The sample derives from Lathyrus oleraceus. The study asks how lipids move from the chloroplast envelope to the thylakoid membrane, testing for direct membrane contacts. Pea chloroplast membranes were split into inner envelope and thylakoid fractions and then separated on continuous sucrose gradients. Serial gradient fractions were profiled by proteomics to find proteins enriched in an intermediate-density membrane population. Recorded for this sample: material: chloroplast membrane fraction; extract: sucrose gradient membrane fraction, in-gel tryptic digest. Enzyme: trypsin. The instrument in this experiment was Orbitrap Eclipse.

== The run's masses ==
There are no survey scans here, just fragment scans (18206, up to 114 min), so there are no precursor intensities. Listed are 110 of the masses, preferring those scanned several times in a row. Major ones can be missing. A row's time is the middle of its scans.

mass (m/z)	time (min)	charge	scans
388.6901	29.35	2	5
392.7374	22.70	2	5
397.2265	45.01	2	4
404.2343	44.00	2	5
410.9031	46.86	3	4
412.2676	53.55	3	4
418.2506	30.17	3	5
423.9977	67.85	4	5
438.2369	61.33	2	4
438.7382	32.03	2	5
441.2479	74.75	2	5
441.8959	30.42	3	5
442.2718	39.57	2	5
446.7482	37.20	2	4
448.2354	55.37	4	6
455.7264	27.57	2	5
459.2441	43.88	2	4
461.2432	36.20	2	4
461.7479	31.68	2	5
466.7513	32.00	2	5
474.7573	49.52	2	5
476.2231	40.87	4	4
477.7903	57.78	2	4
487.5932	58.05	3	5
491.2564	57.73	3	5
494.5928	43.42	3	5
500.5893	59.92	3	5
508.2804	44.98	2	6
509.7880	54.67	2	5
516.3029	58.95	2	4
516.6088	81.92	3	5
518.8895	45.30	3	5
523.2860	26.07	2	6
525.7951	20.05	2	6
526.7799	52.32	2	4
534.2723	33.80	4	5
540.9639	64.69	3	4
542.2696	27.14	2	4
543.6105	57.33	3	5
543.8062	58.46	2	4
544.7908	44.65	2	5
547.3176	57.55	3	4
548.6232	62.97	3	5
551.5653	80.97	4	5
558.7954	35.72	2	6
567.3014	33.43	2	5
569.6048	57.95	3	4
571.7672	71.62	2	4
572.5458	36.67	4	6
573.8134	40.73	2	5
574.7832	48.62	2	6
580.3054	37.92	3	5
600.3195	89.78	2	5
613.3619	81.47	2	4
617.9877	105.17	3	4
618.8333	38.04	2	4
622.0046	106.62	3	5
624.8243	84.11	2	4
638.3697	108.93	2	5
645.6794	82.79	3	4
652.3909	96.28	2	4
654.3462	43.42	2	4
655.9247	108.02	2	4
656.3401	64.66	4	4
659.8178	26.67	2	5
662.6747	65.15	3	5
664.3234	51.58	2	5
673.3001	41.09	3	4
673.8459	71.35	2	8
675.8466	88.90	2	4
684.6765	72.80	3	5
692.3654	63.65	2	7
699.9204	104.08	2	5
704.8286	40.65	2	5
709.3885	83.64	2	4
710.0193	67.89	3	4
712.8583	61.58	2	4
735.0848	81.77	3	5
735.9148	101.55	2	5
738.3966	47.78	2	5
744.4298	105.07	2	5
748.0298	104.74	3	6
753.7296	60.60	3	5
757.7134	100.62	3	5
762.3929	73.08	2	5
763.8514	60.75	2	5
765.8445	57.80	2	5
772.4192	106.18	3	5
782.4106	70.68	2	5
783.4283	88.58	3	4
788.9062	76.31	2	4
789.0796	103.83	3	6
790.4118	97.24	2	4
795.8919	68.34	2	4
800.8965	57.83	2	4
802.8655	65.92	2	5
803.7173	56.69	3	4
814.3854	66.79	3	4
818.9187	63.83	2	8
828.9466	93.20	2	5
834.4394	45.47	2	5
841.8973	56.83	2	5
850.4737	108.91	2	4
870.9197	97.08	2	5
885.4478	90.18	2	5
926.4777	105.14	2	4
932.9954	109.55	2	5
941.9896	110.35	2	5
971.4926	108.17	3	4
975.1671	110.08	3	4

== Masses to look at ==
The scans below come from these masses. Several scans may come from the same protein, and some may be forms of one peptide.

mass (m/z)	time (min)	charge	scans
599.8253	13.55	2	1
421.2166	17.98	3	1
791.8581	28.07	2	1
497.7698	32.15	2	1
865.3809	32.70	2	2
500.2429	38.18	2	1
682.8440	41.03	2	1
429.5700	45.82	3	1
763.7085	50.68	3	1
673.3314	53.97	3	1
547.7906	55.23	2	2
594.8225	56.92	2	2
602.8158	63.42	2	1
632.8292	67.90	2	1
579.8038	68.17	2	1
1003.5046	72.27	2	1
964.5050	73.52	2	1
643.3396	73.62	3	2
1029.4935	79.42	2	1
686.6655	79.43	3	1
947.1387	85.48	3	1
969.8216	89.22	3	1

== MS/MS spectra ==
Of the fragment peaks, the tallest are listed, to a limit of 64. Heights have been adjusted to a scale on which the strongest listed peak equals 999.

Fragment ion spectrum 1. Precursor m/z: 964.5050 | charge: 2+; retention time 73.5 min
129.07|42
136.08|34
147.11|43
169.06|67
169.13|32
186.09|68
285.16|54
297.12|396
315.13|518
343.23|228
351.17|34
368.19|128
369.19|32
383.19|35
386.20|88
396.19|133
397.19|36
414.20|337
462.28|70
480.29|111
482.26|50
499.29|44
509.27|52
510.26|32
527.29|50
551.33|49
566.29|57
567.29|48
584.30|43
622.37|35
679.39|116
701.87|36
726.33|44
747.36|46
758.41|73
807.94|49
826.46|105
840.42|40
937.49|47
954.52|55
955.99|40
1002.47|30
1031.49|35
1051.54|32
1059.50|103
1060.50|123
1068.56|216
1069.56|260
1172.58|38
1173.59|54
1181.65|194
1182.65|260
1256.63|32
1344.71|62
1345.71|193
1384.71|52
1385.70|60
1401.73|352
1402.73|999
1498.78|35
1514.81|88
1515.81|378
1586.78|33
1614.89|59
Assignment: EGQVIGYLNQFGAAHPVK
Reliability: very high, 99%
Competing matches: none found
Protein: Lipoyl-binding domain-containing protein (KIW84_053832, A0A9D5ADS7)
Fragment ions:
129.07	int GA
136.08	imm. Y
147.11	y1
169.06	b2-H2O
186.09	int GQ
285.16	int GQV
297.12	b3-H2O
315.13	b3
343.23	y3
386.20	a4
396.19	b4-H2O
414.20	b4
462.28	y4-H2O
480.29	y4
499.29	a5
509.27	b5-H2O
510.26	b5-NH3
527.29	b5
551.33	y5
566.29	b6-H2O
584.30	b6
622.37	y6
679.39	y7
747.36	b7
826.46	y8
937.49	y9-NH3
954.52	y9
955.99	parent-NH3++
1051.54	y10-NH3
1068.56	y10
1069.56	y10 isotope
1181.65	y11
1182.65	y11 isotope
1344.71	y12
1384.71	y13-NH3
1385.70	y13-NH3 isotope
1401.73	y13
1514.81	y14

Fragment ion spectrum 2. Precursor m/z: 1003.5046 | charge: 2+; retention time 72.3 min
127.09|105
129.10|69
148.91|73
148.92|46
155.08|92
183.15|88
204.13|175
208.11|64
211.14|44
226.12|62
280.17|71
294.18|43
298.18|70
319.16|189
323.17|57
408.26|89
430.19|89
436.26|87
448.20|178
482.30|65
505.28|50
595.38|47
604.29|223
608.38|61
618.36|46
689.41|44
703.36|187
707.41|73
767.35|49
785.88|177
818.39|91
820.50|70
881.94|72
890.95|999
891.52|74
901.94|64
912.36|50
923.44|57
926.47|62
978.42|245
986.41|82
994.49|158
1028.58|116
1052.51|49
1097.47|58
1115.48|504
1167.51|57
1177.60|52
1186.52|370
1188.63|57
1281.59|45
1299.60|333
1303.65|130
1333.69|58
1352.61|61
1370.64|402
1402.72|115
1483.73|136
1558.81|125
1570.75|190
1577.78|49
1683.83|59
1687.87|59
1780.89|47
Assignment: GPAPLSLALAHC(+57.02)DVGVEDGK
Reliability: very high, 99%
Competing matches: none found
Protein: Cytochrome b6-f complex iron-sulfur subunit, chloroplastic (petC, P26291)
Fragment ions:
127.09	a2
129.10	y1-H2O
155.08	b2
183.15	int PL-CO
204.13	y2
208.11	b3-H2O
211.14	int PL
226.12	b3
280.17	int PLS-H2O
298.18	int PLS
319.16	y3
323.17	b4
408.26	a5
430.19	y4-H2O
436.26	b5
448.20	y4
482.30	int PLSLA
505.28	b6-H2O
595.38	int PLSLAL
604.29	y6
618.36	b7-H2O
689.41	b8-H2O
703.36	y7
707.41	b8
785.88	y15++
818.39	y8
820.50	b9
881.94	y17-H2O++
890.95	y17++
901.94	b18++
926.47	y18++
978.42	y9
994.49	parent-H2O++
1028.58	b11
1097.47	y10-H2O
1115.48	y10
1186.52	y11
1188.63	b12
1281.59	y12-H2O
1299.60	y12
1303.65	b13
1370.64	y13
1402.72	b14
1483.73	y14
1558.81	b16
1570.75	y15
1683.83	y16
1780.89	y17

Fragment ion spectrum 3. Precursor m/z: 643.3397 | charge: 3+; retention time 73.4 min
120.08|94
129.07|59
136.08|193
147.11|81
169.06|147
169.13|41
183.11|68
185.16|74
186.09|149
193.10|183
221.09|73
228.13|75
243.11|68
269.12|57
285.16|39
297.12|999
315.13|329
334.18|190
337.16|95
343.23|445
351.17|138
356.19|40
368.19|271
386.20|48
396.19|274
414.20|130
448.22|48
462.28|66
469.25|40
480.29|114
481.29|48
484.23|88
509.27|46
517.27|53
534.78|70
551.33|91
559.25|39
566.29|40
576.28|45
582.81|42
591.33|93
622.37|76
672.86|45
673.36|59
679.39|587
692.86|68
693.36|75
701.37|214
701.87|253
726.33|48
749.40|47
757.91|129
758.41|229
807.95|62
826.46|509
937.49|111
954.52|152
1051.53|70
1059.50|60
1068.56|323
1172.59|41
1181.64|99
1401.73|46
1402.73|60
The same neutral mass as scan 1, in a different charge state and at about the same time. Recurring here: that scan's y5, y6, y7, y8, y9, y10, y11 and y13.
Assignment: EGQVIGYLNQFGAAHPVK
Reliability: very high, 99%
Competing matches: none found
Protein: Lipoyl-binding domain-containing protein (KIW84_053832, A0A9D5ADS7)
Fragment ions:
120.08	imm. F
129.07	int GA
136.08	imm. Y
147.11	y1
169.06	b2-H2O
186.09	int GQ
193.10	int GY-CO
221.09	int GY
228.13	int QV
243.11	int NQ
285.16	int GQV
297.12	b3-H2O
315.13	b3
334.18	int IGY
337.16	int GAAH
343.23	y3
356.19	int LNQ
386.20	a4
396.19	b4-H2O
414.20	b4
448.22	int GYLN
462.28	y4-H2O
469.25	y9-NH3++
480.29	y4
509.27	b5-H2O
534.78	y10++
551.33	y5
566.29	b6-H2O
582.81	y11-NH3++
591.33	y11++
622.37	y6
672.86	y12++
673.36	y12++ isotope
679.39	y7
692.86	y13-NH3++
693.36	y13-NH3++ isotope
701.37	y13++
701.87	y13++ isotope
749.40	y14-NH3++
757.91	y14++
758.41	y14++ isotope
826.46	y8
937.49	y9-NH3
954.52	y9
1051.53	y10-NH3
1068.56	y10
1181.64	y11
1401.73	y13
1402.73	y13 isotope

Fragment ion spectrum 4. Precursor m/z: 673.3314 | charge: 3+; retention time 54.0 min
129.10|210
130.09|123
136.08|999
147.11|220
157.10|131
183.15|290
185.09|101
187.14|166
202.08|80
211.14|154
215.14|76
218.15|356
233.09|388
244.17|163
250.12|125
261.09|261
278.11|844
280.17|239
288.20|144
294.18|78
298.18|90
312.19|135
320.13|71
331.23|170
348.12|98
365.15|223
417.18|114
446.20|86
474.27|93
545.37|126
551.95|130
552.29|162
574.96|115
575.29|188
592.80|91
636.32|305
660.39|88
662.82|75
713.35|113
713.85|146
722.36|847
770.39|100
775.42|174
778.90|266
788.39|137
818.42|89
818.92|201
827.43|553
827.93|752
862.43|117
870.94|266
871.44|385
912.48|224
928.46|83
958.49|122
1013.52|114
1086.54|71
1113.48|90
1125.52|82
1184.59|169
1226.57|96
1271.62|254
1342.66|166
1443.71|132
Assignment: YNSPLTASGNTHDDTLLAK
Reliability: very high, 99%
Competing matches: none found
Protein: Outer envelope protein 80 (KIW84_057916, A0A9D4X4X6)
Fragment ions:
129.10	y1-H2O
130.09	y1-NH3
136.08	imm. Y
147.11	y1
157.10	int SP-CO
183.15	int PL-CO
185.09	int SP
187.14	int LT-CO
202.08	int NS
211.14	int PL
215.14	int LT
218.15	y2
250.12	a2
261.09	b2-NH3
278.11	b2
280.17	int SPL-H2O
294.18	int PLT-H2O
298.18	int SPL
312.19	int PLT
331.23	y3
348.12	b3-NH3
365.15	b3
545.37	y5
551.95	y16+++
552.29	y16+++ isotope
592.80	y11++
636.32	y12++
660.39	y6
713.35	y14-H2O++
713.85	y14-NH3++
722.36	y14++
770.39	y15-NH3++
775.42	y7
778.90	y15++
818.42	y16-H2O++
818.92	y16-NH3++
827.43	y16++
827.93	y16++ isotope
862.43	y17-NH3++
870.94	y17++
871.44	y17++ isotope
912.48	y8
1013.52	y9
1184.59	y11
1271.62	y12
1342.66	y13
1443.71	y14

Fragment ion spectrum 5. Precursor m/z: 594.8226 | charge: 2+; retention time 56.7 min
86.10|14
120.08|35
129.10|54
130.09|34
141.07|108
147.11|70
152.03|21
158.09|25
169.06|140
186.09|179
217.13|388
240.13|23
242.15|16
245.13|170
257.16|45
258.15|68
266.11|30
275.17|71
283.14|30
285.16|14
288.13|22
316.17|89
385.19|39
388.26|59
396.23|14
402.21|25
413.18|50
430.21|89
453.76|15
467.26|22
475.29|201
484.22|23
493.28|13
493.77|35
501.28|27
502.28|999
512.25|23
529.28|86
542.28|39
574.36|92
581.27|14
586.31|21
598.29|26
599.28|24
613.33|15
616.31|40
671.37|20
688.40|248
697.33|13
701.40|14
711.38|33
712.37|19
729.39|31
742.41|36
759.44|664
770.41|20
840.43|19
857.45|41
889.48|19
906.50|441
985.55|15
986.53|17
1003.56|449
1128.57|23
Assignment: ANPFANVSLQK
Reliability: very high, 99%
Competing matches: none found
Protein: Lipoyl-binding domain-containing protein (KIW84_053832, A0A9D5ADS7)
Fragment ions:
86.10	imm. L/I
120.08	imm. F
129.10	y1-H2O
130.09	y1-NH3
147.11	y1
158.09	a2
169.06	b2-NH3
186.09	b2
217.13	int PF-CO
242.15	int LQ
245.13	int PF
257.16	y2-H2O
258.15	y2-NH3
266.11	b3-NH3
275.17	y2
283.14	b3
285.16	int ANV
316.17	int PFA
388.26	y3
402.21	a4
413.18	b4-NH3
430.21	b4
453.76	y8++
475.29	y4
484.22	b5-NH3
493.28	y9-H2O++
493.77	y9-NH3++
502.28	y9++
529.28	int PFANV
574.36	y5
586.31	parent-NH3++
616.31	int PFANVS
671.37	y6-NH3
688.40	y6
697.33	b7-NH3
742.41	y7-NH3
759.44	y7
889.48	y8-NH3
906.50	y8
985.55	y9-H2O
986.53	y9-NH3
1003.56	y9

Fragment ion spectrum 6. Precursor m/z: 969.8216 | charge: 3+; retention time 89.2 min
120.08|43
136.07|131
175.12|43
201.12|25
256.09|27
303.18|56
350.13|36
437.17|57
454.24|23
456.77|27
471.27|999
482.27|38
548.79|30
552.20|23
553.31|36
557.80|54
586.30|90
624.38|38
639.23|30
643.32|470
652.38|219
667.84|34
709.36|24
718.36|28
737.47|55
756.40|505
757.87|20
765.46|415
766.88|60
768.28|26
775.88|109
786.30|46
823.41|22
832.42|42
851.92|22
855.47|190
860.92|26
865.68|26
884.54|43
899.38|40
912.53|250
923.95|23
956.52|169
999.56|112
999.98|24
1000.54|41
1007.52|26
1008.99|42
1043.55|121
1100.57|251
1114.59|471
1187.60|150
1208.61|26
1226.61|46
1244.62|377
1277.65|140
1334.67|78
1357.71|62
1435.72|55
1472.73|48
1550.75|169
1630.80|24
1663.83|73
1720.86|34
Assignment: RPVEAVIFSDYGTDLGSGSTVLGDPAGAR
Reliability: very high, 99%
Competing matches: none found
Protein: Outer envelope protein 80 (KIW84_057916, A0A9D4X4X6)
Fragment ions:
120.08	imm. F
136.07	imm. Y
175.12	y1
201.12	int TV
303.18	y3
350.13	int FSD
437.17	int DYGT
454.24	y5-NH3
456.77	b8++
471.27	y5
482.27	b4
548.79	b10-H2O++
553.31	b5
557.80	b10++
586.30	y6
624.38	a6
643.32	y7
652.38	b6
667.84	b12++
709.36	b13-H2O++
718.36	b13++
737.47	a7
756.40	y8
765.46	b7
766.88	b14-H2O++
775.88	b14++
823.41	b15-H2O++
832.42	b15++
851.92	b16-H2O++
855.47	y9
884.54	a8
912.53	b8
923.95	b18-H2O++
956.52	y10
999.56	b9
1043.55	y11
1100.57	y12
1114.59	b10
1187.60	y13
1226.61	y14-H2O
1244.62	y14
1277.65	b11
1334.67	b12
1357.71	y15
1435.72	b13
1472.73	y16
1550.75	b14
1630.80	y18
1663.83	b15
1720.86	b16

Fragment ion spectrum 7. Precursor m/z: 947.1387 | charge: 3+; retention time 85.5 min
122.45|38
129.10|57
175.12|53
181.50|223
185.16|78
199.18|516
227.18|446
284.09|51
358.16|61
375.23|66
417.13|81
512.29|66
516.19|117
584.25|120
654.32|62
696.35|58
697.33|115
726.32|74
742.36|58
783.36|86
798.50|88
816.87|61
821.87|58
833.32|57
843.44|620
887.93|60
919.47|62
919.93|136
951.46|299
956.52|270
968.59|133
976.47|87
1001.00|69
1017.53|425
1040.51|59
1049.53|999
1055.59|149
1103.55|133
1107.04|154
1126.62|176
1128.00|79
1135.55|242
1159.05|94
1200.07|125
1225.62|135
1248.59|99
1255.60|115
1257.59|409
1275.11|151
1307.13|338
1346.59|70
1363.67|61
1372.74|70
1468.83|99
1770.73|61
Assignment: LLVDEGDPVGYGDHM(+15.99)VAVLPSFHDIK
Reliability: very high, 99%
Competing matches: none found
Protein: Lipoyl-binding domain-containing protein (KIW84_053832, A0A9D5ADS7)
Fragment ions:
129.10	y1-H2O
199.18	a2
227.18	b2
375.23	y3
417.13	int DEGD
512.29	y4
584.25	int PSFHD
697.33	int PSFHDI
742.36	b7
843.44	y7
919.47	y17-CH4SO++
951.46	y17++
956.52	y8
1001.00	y18++
1017.53	y19-CH4SO++
1040.51	y19-H2O++
1049.53	y19++
1055.59	y9
1103.55	y21-CH4SO++
1107.04	y20++
1126.62	y10
1135.55	y21++
1200.07	y22++
1248.59	y23-H2O++
1257.59	y23++
1275.11	y24-CH4SO++
1307.13	y24++
1363.67	y25++
1372.74	y12

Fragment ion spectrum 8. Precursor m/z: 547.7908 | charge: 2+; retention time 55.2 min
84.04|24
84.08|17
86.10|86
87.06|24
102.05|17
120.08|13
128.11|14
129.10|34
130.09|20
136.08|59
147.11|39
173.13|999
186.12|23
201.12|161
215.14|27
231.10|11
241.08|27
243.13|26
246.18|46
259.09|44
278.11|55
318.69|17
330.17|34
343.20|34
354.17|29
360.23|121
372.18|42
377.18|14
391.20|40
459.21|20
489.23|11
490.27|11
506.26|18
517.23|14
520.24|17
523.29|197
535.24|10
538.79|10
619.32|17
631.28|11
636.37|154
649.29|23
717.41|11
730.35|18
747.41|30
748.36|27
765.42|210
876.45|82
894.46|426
Assignment: SLEELYNVK
Reliability: very high, 99%
Competing matches: none found
Protein: (S)-ureidoglycine aminohydrolase cupin domain-containing protein (KIW84_064325, A0A9D4W9W9)
Fragment ions:
84.04	imm. E-H2O
84.08	imm. K-NH3
86.10	imm. L/I
87.06	imm. N
102.05	imm. E
129.10	y1-H2O
130.09	y1-NH3
136.08	imm. Y
147.11	y1
173.13	a2
201.12	b2
215.14	int LE-CO
231.10	int EE-CO
241.08	int EE-H2O
243.13	int LE
246.18	y2
259.09	int EE
278.11	int YN
318.69	y5++
330.17	b3
343.20	y3-NH3
354.17	int LEE-H2O
360.23	y3
372.18	int LEE
377.18	int YNV
391.20	int LYN
459.21	b4
490.27	int LYNV
506.26	y4-NH3
520.24	int ELYN
523.29	y4
535.24	int EELY
538.79	parent-H2O++
636.37	y5
747.41	y6-H2O
765.42	y6
876.45	y7-H2O
894.46	y7

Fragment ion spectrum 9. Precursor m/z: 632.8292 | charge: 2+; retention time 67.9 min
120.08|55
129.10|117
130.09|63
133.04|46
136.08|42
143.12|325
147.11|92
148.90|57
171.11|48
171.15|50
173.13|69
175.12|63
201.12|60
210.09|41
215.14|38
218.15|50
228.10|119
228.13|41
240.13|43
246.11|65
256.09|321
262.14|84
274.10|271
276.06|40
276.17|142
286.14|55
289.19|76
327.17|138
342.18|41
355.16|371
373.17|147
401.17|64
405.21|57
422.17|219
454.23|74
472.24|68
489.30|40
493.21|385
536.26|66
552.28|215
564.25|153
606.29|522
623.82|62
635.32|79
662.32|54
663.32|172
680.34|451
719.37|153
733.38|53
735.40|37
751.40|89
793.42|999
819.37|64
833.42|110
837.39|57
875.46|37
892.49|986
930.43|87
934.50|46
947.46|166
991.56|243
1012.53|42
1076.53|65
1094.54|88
Assignment: DGTVVLQFETR
Reliability: very high, 99%
Competing matches: none found
Protein: Calnexin homolog (KIW84_051818, A0A9D4WNC7)
Fragment ions:
120.08	imm. F
173.13	int TV-CO
175.12	y1
201.12	int TV
246.11	a3
256.09	b3-H2O
274.10	b3
276.17	y2
355.16	b4-H2O
373.17	b4
405.21	y3
454.23	b5-H2O
472.24	b5
552.28	y4
662.32	y5-H2O
680.34	y5
793.42	y6
875.46	y7-NH3
892.49	y7
991.56	y8

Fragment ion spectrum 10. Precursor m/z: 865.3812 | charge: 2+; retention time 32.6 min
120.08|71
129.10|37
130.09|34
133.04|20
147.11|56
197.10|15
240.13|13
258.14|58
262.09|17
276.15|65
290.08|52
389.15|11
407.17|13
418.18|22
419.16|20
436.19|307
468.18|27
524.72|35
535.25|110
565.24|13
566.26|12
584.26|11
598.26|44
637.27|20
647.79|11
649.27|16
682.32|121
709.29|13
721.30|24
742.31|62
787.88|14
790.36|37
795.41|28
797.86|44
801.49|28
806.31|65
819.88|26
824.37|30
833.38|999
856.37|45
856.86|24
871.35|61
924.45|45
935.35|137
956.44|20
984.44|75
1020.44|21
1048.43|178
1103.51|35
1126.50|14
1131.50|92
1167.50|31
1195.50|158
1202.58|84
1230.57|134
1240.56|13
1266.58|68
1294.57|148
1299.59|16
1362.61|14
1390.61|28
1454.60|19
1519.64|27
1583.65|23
Assignment: GREM(+15.99)NSDEIFVC(+57.02)EK
Reliability: very high, 99%
Competing matches: none found
Protein: Uncharacterized protein (KIW84_063753, A0A9D4WAC1)
Fragment ions:
120.08	imm. F
129.10	y1-H2O
130.09	y1-NH3
133.04	imm. C(cam)
147.11	y1
197.10	b2-NH3
258.14	y2-H2O
262.09	int M(+15.99)N
276.15	y2
290.08	int C(+57.02)E
389.15	int VC(+57.02)E
418.18	y3-H2O
419.16	y3-NH3
436.19	y3
468.18	b8++
524.72	b9++
535.25	y4
598.26	b10++
647.79	b11++
682.32	y5
742.31	b7-CH4SO
795.41	y6
806.31	b7
833.38	parent-CH4SO++
856.37	parent-H2O++
856.86	parent-NH3++
871.35	b8-CH4SO
924.45	y7
935.35	b8
984.44	b9-CH4SO
1020.44	a9
1048.43	b9
1131.50	b10-CH4SO
1167.50	a10
1195.50	b10
1230.57	b11-CH4SO
1240.56	y10
1266.58	a11
1294.57	b11
1390.61	b12-CH4SO
1454.60	b12
1519.64	b13-CH4SO
1583.65	b13

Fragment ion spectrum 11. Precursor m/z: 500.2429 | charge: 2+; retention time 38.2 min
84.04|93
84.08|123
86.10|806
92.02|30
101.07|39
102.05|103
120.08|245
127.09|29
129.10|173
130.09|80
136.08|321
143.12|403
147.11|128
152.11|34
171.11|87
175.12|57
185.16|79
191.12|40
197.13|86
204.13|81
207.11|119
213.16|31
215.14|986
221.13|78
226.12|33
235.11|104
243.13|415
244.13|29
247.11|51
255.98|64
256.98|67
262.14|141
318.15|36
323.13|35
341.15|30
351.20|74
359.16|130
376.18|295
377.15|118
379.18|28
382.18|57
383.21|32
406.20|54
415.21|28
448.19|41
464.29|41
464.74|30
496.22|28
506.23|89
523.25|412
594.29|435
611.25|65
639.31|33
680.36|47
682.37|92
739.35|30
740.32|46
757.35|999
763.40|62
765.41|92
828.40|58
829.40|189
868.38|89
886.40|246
Assignment: LEYAFNDK
Reliability: very high, 99%
Competing matches: none found
Protein: Outer envelope protein 80 (KIW84_057916, A0A9D4X4X6)
Fragment ions:
84.04	imm. E-H2O
84.08	imm. K-NH3
86.10	imm. L/I
102.05	imm. E
120.08	imm. F
129.10	y1-H2O
130.09	y1-NH3
136.08	imm. Y
147.11	y1
207.11	int YA-CO
215.14	a2
235.11	int YA
243.13	b2
244.13	y2-H2O
262.14	y2
359.16	y3-NH3
376.18	y3
377.15	int FND
379.18	y6++
382.18	int YAF
406.20	b3
448.19	int AFND
496.22	int YAFN
506.23	y4-NH3
523.25	y4
594.29	y5
739.35	y6-H2O
740.32	y6-NH3
757.35	y6
868.38	y7-H2O
886.40	y7

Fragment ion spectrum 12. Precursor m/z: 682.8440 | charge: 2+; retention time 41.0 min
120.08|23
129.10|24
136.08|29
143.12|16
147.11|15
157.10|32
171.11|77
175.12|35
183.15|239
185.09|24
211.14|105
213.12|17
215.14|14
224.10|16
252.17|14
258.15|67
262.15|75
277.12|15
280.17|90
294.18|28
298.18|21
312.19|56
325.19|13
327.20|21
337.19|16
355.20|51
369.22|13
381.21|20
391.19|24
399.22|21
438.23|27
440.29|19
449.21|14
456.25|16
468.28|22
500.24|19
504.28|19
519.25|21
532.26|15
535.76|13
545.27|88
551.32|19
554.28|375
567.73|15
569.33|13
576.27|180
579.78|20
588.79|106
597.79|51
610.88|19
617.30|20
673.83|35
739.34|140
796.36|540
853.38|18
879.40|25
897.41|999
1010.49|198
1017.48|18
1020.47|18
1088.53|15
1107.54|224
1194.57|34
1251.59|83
Assignment: IGSPITGYGQESR
Reliability: very high, 99%
Competing matches: none found
Protein: Mitochondrial import inner membrane translocase subunit Tim21 (KIW84_063505, A0A9D4W7V0)
Fragment ions:
136.08	imm. Y
143.12	a2
157.10	int SP-CO
171.11	b2
175.12	y1
183.15	int PI-CO
185.09	int SP
211.14	int PI
215.14	int IT
258.15	b3
262.15	y2
280.17	int SPI-H2O
294.18	int PIT-H2O
298.18	int SPI
312.19	int PIT
327.20	a4
337.19	b4-H2O
355.20	b4
391.19	y3
399.22	int SPIT
440.29	a5
449.21	y8++
468.28	b5
519.25	y4
545.27	y10-H2O++
551.32	b6-H2O
554.28	y10++
569.33	b6
576.27	y5
588.79	y11-H2O++
597.79	y11++
617.30	y12-H2O++
673.83	parent-H2O++
739.34	y6
796.36	y7
879.40	y8-H2O
897.41	y8
1010.49	y9
1107.54	y10
1194.57	y11
1251.59	y12

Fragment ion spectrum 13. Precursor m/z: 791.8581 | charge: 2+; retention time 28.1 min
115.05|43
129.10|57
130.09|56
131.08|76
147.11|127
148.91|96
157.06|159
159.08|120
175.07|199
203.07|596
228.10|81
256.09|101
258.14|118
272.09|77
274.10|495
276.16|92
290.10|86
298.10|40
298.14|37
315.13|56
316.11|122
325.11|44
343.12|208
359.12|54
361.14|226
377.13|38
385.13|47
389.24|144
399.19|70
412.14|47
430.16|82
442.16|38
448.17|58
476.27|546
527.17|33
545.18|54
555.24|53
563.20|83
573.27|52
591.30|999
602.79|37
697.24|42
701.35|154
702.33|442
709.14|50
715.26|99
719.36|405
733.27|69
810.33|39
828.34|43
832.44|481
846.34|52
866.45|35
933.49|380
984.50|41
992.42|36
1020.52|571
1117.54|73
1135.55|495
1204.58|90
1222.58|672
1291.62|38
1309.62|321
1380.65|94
Assignment: SDASSDSTLQN(+0.98)SLEK
Reliability: very high, 99%
Competing matches: none found
Protein: Lipoyl-binding domain-containing protein (KIW84_053832, A0A9D5ADS7)
Fragment ions:
129.10	y1-H2O
130.09	y1-NH3
131.08	int AS-CO
147.11	y1
159.08	int AS
175.07	a2
203.07	b2
256.09	b3-H2O
258.14	y2-H2O
272.09	int SSD-H2O
274.10	b3
276.16	y2
290.10	int SSD
343.12	b4-H2O
361.14	b4
377.13	int SSDS
389.24	y3
430.16	b5-H2O
448.17	b5
476.27	y4
545.18	b6-H2O
563.20	b6
591.30	y5
602.79	y11-H2O++
701.35	y6-H2O
702.33	y6-NH3
719.36	y6
733.27	b8-H2O
832.44	y7
846.34	b9-H2O
933.49	y8
992.42	b10
1020.52	y9
1117.54	y10-H2O
1135.55	y10
1204.58	y11-H2O
1222.58	y11
1309.62	y12
1380.65	y13

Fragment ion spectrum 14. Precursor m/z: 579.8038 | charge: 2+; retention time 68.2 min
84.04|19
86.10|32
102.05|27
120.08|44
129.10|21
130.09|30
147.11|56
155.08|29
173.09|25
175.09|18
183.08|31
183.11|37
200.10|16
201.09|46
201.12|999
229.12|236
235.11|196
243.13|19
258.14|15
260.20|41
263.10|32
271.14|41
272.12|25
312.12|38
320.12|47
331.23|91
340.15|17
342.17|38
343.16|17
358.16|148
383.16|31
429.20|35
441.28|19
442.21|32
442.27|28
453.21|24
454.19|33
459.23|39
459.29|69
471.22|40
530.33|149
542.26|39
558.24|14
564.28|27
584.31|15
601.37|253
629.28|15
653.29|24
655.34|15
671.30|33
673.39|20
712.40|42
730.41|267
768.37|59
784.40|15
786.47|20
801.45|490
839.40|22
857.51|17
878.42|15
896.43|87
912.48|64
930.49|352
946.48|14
Assignment: DLEAEAAQALK
Reliability: very high, 99%
Competing matches: none found
Protein: Outer envelope protein 80 (KIW84_057916, A0A9D4X4X6)
Fragment ions:
84.04	imm. E-H2O
86.10	imm. L/I
102.05	imm. E
129.10	y1-H2O
130.09	y1-NH3
147.11	y1
173.09	int EA-CO
183.08	int EA-H2O
200.10	int AQ
201.09	int EA
201.12	a2
229.12	b2
243.13	int LE
260.20	y2
271.14	int AAQ
272.12	int AEA
331.23	y3
340.15	b3-H2O
342.17	int AAQA
343.16	int AEAA
358.16	b3
429.20	b4
441.28	y4-H2O
442.27	y4-NH3
459.29	y4
530.33	y5
558.24	b5
601.37	y6
629.28	b6
712.40	y7-H2O
730.41	y7
801.45	y8
912.48	y9-H2O
930.49	y9

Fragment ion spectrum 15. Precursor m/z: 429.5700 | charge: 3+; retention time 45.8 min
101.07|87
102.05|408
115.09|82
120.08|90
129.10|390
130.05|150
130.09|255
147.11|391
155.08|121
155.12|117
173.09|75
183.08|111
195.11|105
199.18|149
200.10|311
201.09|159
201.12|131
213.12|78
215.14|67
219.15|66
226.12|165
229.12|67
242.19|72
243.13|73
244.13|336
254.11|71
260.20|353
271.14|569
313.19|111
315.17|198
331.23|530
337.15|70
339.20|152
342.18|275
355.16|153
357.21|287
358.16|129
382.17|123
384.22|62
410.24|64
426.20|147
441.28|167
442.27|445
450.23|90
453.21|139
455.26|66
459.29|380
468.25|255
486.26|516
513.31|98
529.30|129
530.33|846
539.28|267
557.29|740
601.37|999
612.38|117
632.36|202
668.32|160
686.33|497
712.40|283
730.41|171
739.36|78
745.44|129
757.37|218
Compared with scan 14, the neutral mass is about 128.10 Da heavier. Shared peaks include scan 14's y1, y2, y3, y4, y5, y6 and y7. Shifted by that mass: that scan's b2 to 357.21 (b3 here), b3 to 486.26 (b4 here), b4 to 557.29 (b5 here), b5 to 686.33 (b6 here), b6 to 757.37 (b7 here).
Assignment: KDLEAEAAQALK
Reliability: very high, 99%
Competing matches: none found
Protein: Outer envelope protein 80 (KIW84_057916, A0A9D4X4X6)
Fragment ions:
101.07	imm. Q
102.05	imm. E
129.10	y1-H2O
130.09	y1-NH3
147.11	y1
173.09	int EA-CO
183.08	int EA-H2O
200.10	int AQ
201.09	int EA
201.12	int DL-CO
215.14	int LE-CO
226.12	b2-H2O
229.12	int DL
242.19	y2-H2O
243.13	int LE
244.13	b2
260.20	y2
271.14	int AAQ
313.19	int QAL
331.23	y3
339.20	b3-H2O
342.18	int AAQA
357.21	b3
358.16	int DLE
384.22	int AQAL
441.28	y4-H2O
442.27	y4-NH3
459.29	y4
468.25	b4-H2O
486.26	b4
513.31	y5-NH3
529.30	a5
530.33	y5
539.28	b5-H2O
557.29	b5
601.37	y6
668.32	b6-H2O
686.33	b6
712.40	y7-H2O
730.41	y7
739.36	b7-H2O
757.37	b7

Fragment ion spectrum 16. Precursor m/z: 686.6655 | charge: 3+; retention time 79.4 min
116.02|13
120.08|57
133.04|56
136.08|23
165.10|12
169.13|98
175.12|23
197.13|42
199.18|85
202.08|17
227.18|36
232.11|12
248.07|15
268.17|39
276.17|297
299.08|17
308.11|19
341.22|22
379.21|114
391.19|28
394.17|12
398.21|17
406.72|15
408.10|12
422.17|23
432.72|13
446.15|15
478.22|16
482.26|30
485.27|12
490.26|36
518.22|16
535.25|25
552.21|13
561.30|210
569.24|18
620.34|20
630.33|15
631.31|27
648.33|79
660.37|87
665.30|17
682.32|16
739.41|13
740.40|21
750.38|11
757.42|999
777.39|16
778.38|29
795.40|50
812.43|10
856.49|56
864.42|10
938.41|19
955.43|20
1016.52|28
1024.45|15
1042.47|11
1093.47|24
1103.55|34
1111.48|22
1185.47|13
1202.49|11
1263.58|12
Assignment: IINSGYFC(+57.02)SC(+57.02)VPVAVDTR
Reliability: very high, 99%
Competing matches: none found
Protein: Outer envelope protein 80 (KIW84_057916, A0A9D4X4X6)
Fragment ions:
120.08	imm. F
133.04	imm. C(cam)
136.08	imm. Y
169.13	int VP-CO
175.12	y1
197.13	int VP
199.18	a2
202.08	int NS
227.18	b2
248.07	int C(+57.02)S
268.17	int PVA
276.17	y2
308.11	int FC(+57.02)
341.22	b3
379.21	y7++
391.19	y3
408.10	int C(+57.02)SC(+57.02)
422.17	int NSGY
482.26	int PVAVD
485.27	b5
490.26	y4
561.30	y5
620.34	a6
630.33	b6-H2O
631.31	b6-NH3
648.33	b6
660.37	y6
739.41	y7-H2O
740.40	y7-NH3
757.42	y7
777.39	b7-H2O
778.38	b7-NH3
795.40	b7
856.49	y8
938.41	b8-NH3
955.43	b8
1016.52	y9
1024.45	b9-H2O
1042.47	b9
1103.55	y10
1185.47	b10-NH3
1202.49	b10
1263.58	y11

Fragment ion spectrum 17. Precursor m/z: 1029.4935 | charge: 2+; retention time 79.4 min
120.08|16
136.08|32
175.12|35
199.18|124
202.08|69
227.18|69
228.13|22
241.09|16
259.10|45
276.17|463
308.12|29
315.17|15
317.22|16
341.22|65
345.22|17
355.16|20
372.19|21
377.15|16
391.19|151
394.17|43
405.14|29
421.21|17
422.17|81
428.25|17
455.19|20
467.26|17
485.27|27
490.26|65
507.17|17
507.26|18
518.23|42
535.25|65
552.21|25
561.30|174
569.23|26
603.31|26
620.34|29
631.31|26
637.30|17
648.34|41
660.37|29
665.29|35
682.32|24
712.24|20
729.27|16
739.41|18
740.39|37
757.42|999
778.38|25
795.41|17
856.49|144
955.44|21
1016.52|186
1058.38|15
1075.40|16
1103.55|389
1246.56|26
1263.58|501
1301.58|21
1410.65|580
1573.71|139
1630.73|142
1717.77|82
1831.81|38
The same neutral mass as scan 16, at another charge and at about the same time. Shared peaks include that scan's y4, y5, y6, y7, y8, y9, y10 and y11.
Assignment: IINSGYFC(+57.02)SC(+57.02)VPVAVDTR
Reliability: very high, 99%
Competing matches: none found
Protein: Outer envelope protein 80 (KIW84_057916, A0A9D4X4X6)
Fragment ions:
120.08	imm. F
136.08	imm. Y
175.12	y1
199.18	a2
202.08	int NS
227.18	b2
228.13	int IN
241.09	int NSG-H2O
259.10	int NSG
276.17	y2
315.17	int INS
341.22	b3
372.19	int INSG
391.19	y3
422.17	int NSGY
428.25	b4
455.19	int SGYF
467.26	b5-H2O
485.27	b5
490.26	y4
507.17	int C(+57.02)SC(+57.02)V
561.30	y5
620.34	a6
631.31	b6-NH3
648.34	b6
660.37	y6
739.41	y7-H2O
740.39	y7-NH3
757.42	y7
778.38	b7-NH3
795.41	b7
856.49	y8
955.44	b8
1016.52	y9
1103.55	y10
1246.56	y11-NH3
1263.58	y11
1301.58	b11
1410.65	y12
1573.71	y13
1630.73	y14
1717.77	y15
1831.81	y16

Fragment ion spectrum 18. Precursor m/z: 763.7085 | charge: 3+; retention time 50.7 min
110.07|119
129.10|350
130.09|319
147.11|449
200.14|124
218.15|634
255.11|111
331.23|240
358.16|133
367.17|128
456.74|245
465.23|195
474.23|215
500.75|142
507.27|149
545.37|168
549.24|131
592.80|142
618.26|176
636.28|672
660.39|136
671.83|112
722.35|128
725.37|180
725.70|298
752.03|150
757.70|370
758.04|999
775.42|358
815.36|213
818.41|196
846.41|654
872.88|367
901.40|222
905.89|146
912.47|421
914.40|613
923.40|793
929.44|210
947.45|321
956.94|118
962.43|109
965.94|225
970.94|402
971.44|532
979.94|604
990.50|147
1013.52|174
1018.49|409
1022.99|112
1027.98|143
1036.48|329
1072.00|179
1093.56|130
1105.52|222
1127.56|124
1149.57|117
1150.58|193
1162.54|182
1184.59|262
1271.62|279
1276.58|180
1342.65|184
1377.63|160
Against scan 4, this peptide measures about 271.13 Da heavier. The peaks in common include that scan's y7, y8, y9, y11, y11++, y12, y13 and y14++. Shifted by that mass: scan 4's b2 to 549.24 (b4 here), b3 to 636.28 (b5 here).
Assignment: DRYNSPLTASGNTHDDTLLAK
Reliability: very high, 99%
Competing matches: none found
Protein: Outer envelope protein 80 (KIW84_057916, A0A9D4X4X6)
Fragment ions:
110.07	imm. H
129.10	y1-H2O
130.09	y1-NH3
147.11	y1
200.14	y2-H2O
218.15	y2
255.11	b2-NH3
331.23	y3
358.16	b6-H2O++
367.17	b6++
456.74	y8++
465.23	b8-H2O++
474.23	b8++
500.75	b9-H2O++
507.27	y9++
545.37	y5
549.24	b4
592.80	y11++
618.26	b5-H2O
636.28	b5
660.39	y6
671.83	y13++
722.35	y14++
725.37	y20+++
725.70	y20+++ isotope
757.70	parent-H2O+++
758.04	parent-NH3+++
775.42	y7
815.36	b15++
818.41	y16-H2O++
846.41	b7
872.88	b16++
912.47	y8
914.40	b17-H2O++
923.40	b17++
929.44	b8-H2O
947.45	b8
970.94	b18-H2O++
971.44	b18-NH3++
979.94	b18++
990.50	a9
1013.52	y9
1018.49	b9
1027.98	b19-NH3++
1036.48	b19++
1072.00	b20++
1105.52	b10
1127.56	y10
1162.54	b11
1184.59	y11
1271.62	y12
1276.58	b12
1342.65	y13
1377.63	b13

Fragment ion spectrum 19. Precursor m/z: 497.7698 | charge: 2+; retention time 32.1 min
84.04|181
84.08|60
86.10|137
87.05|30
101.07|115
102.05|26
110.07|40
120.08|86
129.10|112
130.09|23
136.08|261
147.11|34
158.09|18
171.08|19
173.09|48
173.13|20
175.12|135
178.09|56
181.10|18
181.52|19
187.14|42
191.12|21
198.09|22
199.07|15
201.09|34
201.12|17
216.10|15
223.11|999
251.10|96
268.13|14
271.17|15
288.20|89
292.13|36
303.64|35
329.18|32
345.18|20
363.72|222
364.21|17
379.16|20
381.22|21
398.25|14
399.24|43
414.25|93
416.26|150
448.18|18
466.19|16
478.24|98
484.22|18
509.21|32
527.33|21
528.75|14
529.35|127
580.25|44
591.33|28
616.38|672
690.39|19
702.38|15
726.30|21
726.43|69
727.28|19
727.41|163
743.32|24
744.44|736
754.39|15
Assignment: SYQSIQIR
Reliability: very high, 99%
Competing matches: none found
Protein: Protein root UVB sensitive 1 (KIW84_024254, A0A9D5B7H6)
Fragment ions:
84.04	imm. Q-NH3
86.10	imm. L/I
101.07	imm. Q
136.08	imm. Y
158.09	y1-NH3
173.13	int SI-CO
175.12	y1
198.09	int QS-H2O
201.12	int SI
216.10	int QS
223.11	a2
251.10	b2
271.17	y2-NH3
288.20	y2
292.13	int YQ
329.18	int QSI
363.72	y6-H2O++
364.21	y6-NH3++
379.16	b3
398.25	y3-H2O
399.24	y3-NH3
416.26	y3
448.18	b4-H2O
466.19	b4
529.35	y4
616.38	y5
726.43	y6-H2O
727.41	y6-NH3
744.44	y6

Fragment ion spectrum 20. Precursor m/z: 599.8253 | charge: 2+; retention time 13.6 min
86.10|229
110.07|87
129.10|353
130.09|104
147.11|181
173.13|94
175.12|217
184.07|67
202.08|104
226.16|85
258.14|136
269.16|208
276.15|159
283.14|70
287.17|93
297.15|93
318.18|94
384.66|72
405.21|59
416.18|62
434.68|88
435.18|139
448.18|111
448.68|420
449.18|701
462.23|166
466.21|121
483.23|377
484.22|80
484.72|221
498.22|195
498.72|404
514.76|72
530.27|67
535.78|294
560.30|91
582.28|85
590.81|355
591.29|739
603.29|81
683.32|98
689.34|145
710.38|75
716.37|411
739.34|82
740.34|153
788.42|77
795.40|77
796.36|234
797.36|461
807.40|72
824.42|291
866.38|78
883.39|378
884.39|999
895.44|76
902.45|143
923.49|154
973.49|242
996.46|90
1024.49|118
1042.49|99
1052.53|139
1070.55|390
Assignment: KPANVEANVEK
Reliability: very high, 99%
Competing matches: none found
Protein: Calnexin homolog (KIW84_051818, A0A9D4WNC7)
Fragment ions:
129.10	y1-H2O
130.09	y1-NH3
147.11	y1
226.16	b2
258.14	y2-H2O
276.15	y2
283.14	int PAN
535.78	y10++
560.30	y5
689.34	y6
710.38	b7
788.42	y7
807.40	b8-NH3
824.42	b8
902.45	y8
923.49	b9
973.49	y9
1052.53	b10
1070.55	y10
Apparently also in the isolation window: GGSISGGGYGSGGGK (2+, m/z 599.28): b3 202.08, y4 318.18, y5 405.21, y6 462.23, y9 739.34, y10 796.36, y11 883.39

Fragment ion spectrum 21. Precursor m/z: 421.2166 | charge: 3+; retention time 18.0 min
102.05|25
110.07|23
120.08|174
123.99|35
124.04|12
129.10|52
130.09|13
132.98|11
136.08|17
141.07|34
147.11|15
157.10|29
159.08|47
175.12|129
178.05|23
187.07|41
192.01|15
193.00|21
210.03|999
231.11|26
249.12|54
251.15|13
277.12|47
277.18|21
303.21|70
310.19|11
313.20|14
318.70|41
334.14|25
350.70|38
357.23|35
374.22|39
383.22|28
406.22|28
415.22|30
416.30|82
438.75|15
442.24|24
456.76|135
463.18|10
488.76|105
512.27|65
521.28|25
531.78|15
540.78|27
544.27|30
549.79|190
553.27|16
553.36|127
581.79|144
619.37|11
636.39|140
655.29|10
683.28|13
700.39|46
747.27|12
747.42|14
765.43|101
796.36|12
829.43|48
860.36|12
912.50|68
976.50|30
Assignment: VGEFEM(+15.99)HLKR
Reliability: very high, 99%
Competing matches: none found
Protein: Lipoyl-binding domain-containing protein (KIW84_053832, A0A9D5ADS7)
Fragment ions:
102.05	imm. E
110.07	imm. H
120.08	imm. F
129.10	a2
157.10	b2
175.12	y1
277.18	y4++
303.21	y2
318.70	y5-CH4SO++
334.14	int GEF
350.70	y5++
383.22	y6-CH4SO++
406.22	y6-H2O++
415.22	y6++
416.30	y3
456.76	y7-CH4SO++
463.18	int GEFE
488.76	y7++
521.28	y8-CH4SO++
549.79	y9-CH4SO++
553.27	y8++
553.36	y4
581.79	y9++
636.39	y5-CH4SO
700.39	y5
765.43	y6-CH4SO
829.43	y6
912.50	y7-CH4SO
976.50	y7

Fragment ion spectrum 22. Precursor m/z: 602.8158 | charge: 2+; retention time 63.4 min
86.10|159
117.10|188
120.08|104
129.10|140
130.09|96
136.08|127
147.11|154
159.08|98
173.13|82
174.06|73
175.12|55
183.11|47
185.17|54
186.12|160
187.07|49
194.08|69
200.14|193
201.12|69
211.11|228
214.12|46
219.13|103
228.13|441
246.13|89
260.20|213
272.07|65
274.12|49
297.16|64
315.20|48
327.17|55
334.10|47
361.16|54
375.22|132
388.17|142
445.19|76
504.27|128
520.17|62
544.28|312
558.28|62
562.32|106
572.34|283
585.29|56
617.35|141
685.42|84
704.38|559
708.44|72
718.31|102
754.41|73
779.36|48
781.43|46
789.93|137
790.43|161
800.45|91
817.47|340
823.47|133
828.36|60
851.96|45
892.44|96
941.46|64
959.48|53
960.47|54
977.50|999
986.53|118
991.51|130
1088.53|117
Assignment: VQC(+57.02)LSLEDLK
Reliability: very high, 99%
Competing matches: none found
Protein: Lipocalin/cytosolic fatty-acid binding domain-containing protein (KIW84_020379, A0A9D4YAG4)
Fragment ions:
86.10	imm. L/I
129.10	y1-H2O
130.09	y1-NH3
147.11	y1
173.13	int LS-CO
183.11	int LS-H2O
200.14	a2
201.12	int LS
211.11	b2-NH3
228.13	b2
246.13	int C(+57.02)L-CO
260.20	y2
274.12	int C(+57.02)L
361.16	int C(+57.02)LS
375.22	y3
388.17	b3
445.19	int SLED
504.27	y4
544.28	y9-H2O++
617.35	y5
704.38	y6
817.47	y7
959.48	y8-H2O
960.47	y8-NH3
977.50	y8
1088.53	y9-NH3

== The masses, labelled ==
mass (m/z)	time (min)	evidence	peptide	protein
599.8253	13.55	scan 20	KPANVEANVEK	Calnexin homolog (A0A9D4WNC7)
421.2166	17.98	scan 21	VGEFEM(+15.99)HLKR	Lipoyl-binding domain-containing protein (A0A9D5ADS7)
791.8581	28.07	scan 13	SDASSDSTLQN(+0.98)SLEK	Lipoyl-binding domain-containing protein (A0A9D5ADS7)
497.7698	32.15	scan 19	SYQSIQIR	Protein root UVB sensitive 1 (A0A9D5B7H6)
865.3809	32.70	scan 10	GREM(+15.99)NSDEIFVC(+57.02)EK	Uncharacterized protein (A0A9D4WAC1)
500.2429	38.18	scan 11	LEYAFNDK	Outer envelope protein 80 (A0A9D4X4X6)
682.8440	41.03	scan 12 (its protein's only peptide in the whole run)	IGSPITGYGQESR	Mitochondrial import inner membrane translocase subunit Tim21 (A0A9D4W7V0) (rests on one peptide)
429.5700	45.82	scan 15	KDLEAEAAQALK	Outer envelope protein 80 (A0A9D4X4X6)
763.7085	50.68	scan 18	DRYNSPLTASGNTHDDTLLAK	Outer envelope protein 80 (A0A9D4X4X6)
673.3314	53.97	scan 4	YNSPLTASGNTHDDTLLAK	Outer envelope protein 80 (A0A9D4X4X6)
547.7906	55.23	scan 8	SLEELYNVK	(S)-ureidoglycine aminohydrolase cupin domain-containing protein (A0A9D4W9W9)
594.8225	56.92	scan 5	ANPFANVSLQK	Lipoyl-binding domain-containing protein (A0A9D5ADS7)
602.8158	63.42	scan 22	VQC(+57.02)LSLEDLK	Lipocalin/cytosolic fatty-acid binding domain-containing protein (A0A9D4YAG4)
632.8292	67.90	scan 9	DGTVVLQFETR	Calnexin homolog (A0A9D4WNC7)
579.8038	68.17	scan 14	DLEAEAAQALK	Outer envelope protein 80 (A0A9D4X4X6)
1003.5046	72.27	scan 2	GPAPLSLALAHC(+57.02)DVGVEDGK	petC
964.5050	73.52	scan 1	EGQVIGYLNQFGAAHPVK	Lipoyl-binding domain-containing protein (A0A9D5ADS7)
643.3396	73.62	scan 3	EGQVIGYLNQFGAAHPVK	Lipoyl-binding domain-containing protein (A0A9D5ADS7)
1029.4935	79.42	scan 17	IINSGYFC(+57.02)SC(+57.02)VPVAVDTR	Outer envelope protein 80 (A0A9D4X4X6)
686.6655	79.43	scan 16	IINSGYFC(+57.02)SC(+57.02)VPVAVDTR	Outer envelope protein 80 (A0A9D4X4X6)
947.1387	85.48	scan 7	LLVDEGDPVGYGDHM(+15.99)VAVLPSFHDIK	Lipoyl-binding domain-containing protein (A0A9D5ADS7)
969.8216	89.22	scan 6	RPVEAVIFSDYGTDLGSGSTVLGDPAGAR	Outer envelope protein 80 (A0A9D4X4X6)

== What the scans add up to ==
- Scans 1, 3, 5, 7, 13 and 21: 5 peptides of Lipoyl-binding domain-containing protein (KIW84_053832, A0A9D5ADS7). These scans cover residues 89-103, 135-144, 189-199, 248-265 and 275-300 of its 300 residues.
- Scans 4, 6, 11, 14, 15, 16, 17 and 18: 7 peptides of Outer envelope protein 80 (KIW84_057916, A0A9D4X4X6). These scans cover residues 149-160, 180-197, 503-523, 628-656 and 680-687 of its 700 residues.
- Scans 9 and 20: 2 peptides of Calnexin homolog (KIW84_051818, A0A9D4WNC7). These scans cover residues 101-111 and 506-516 of its 552 residues.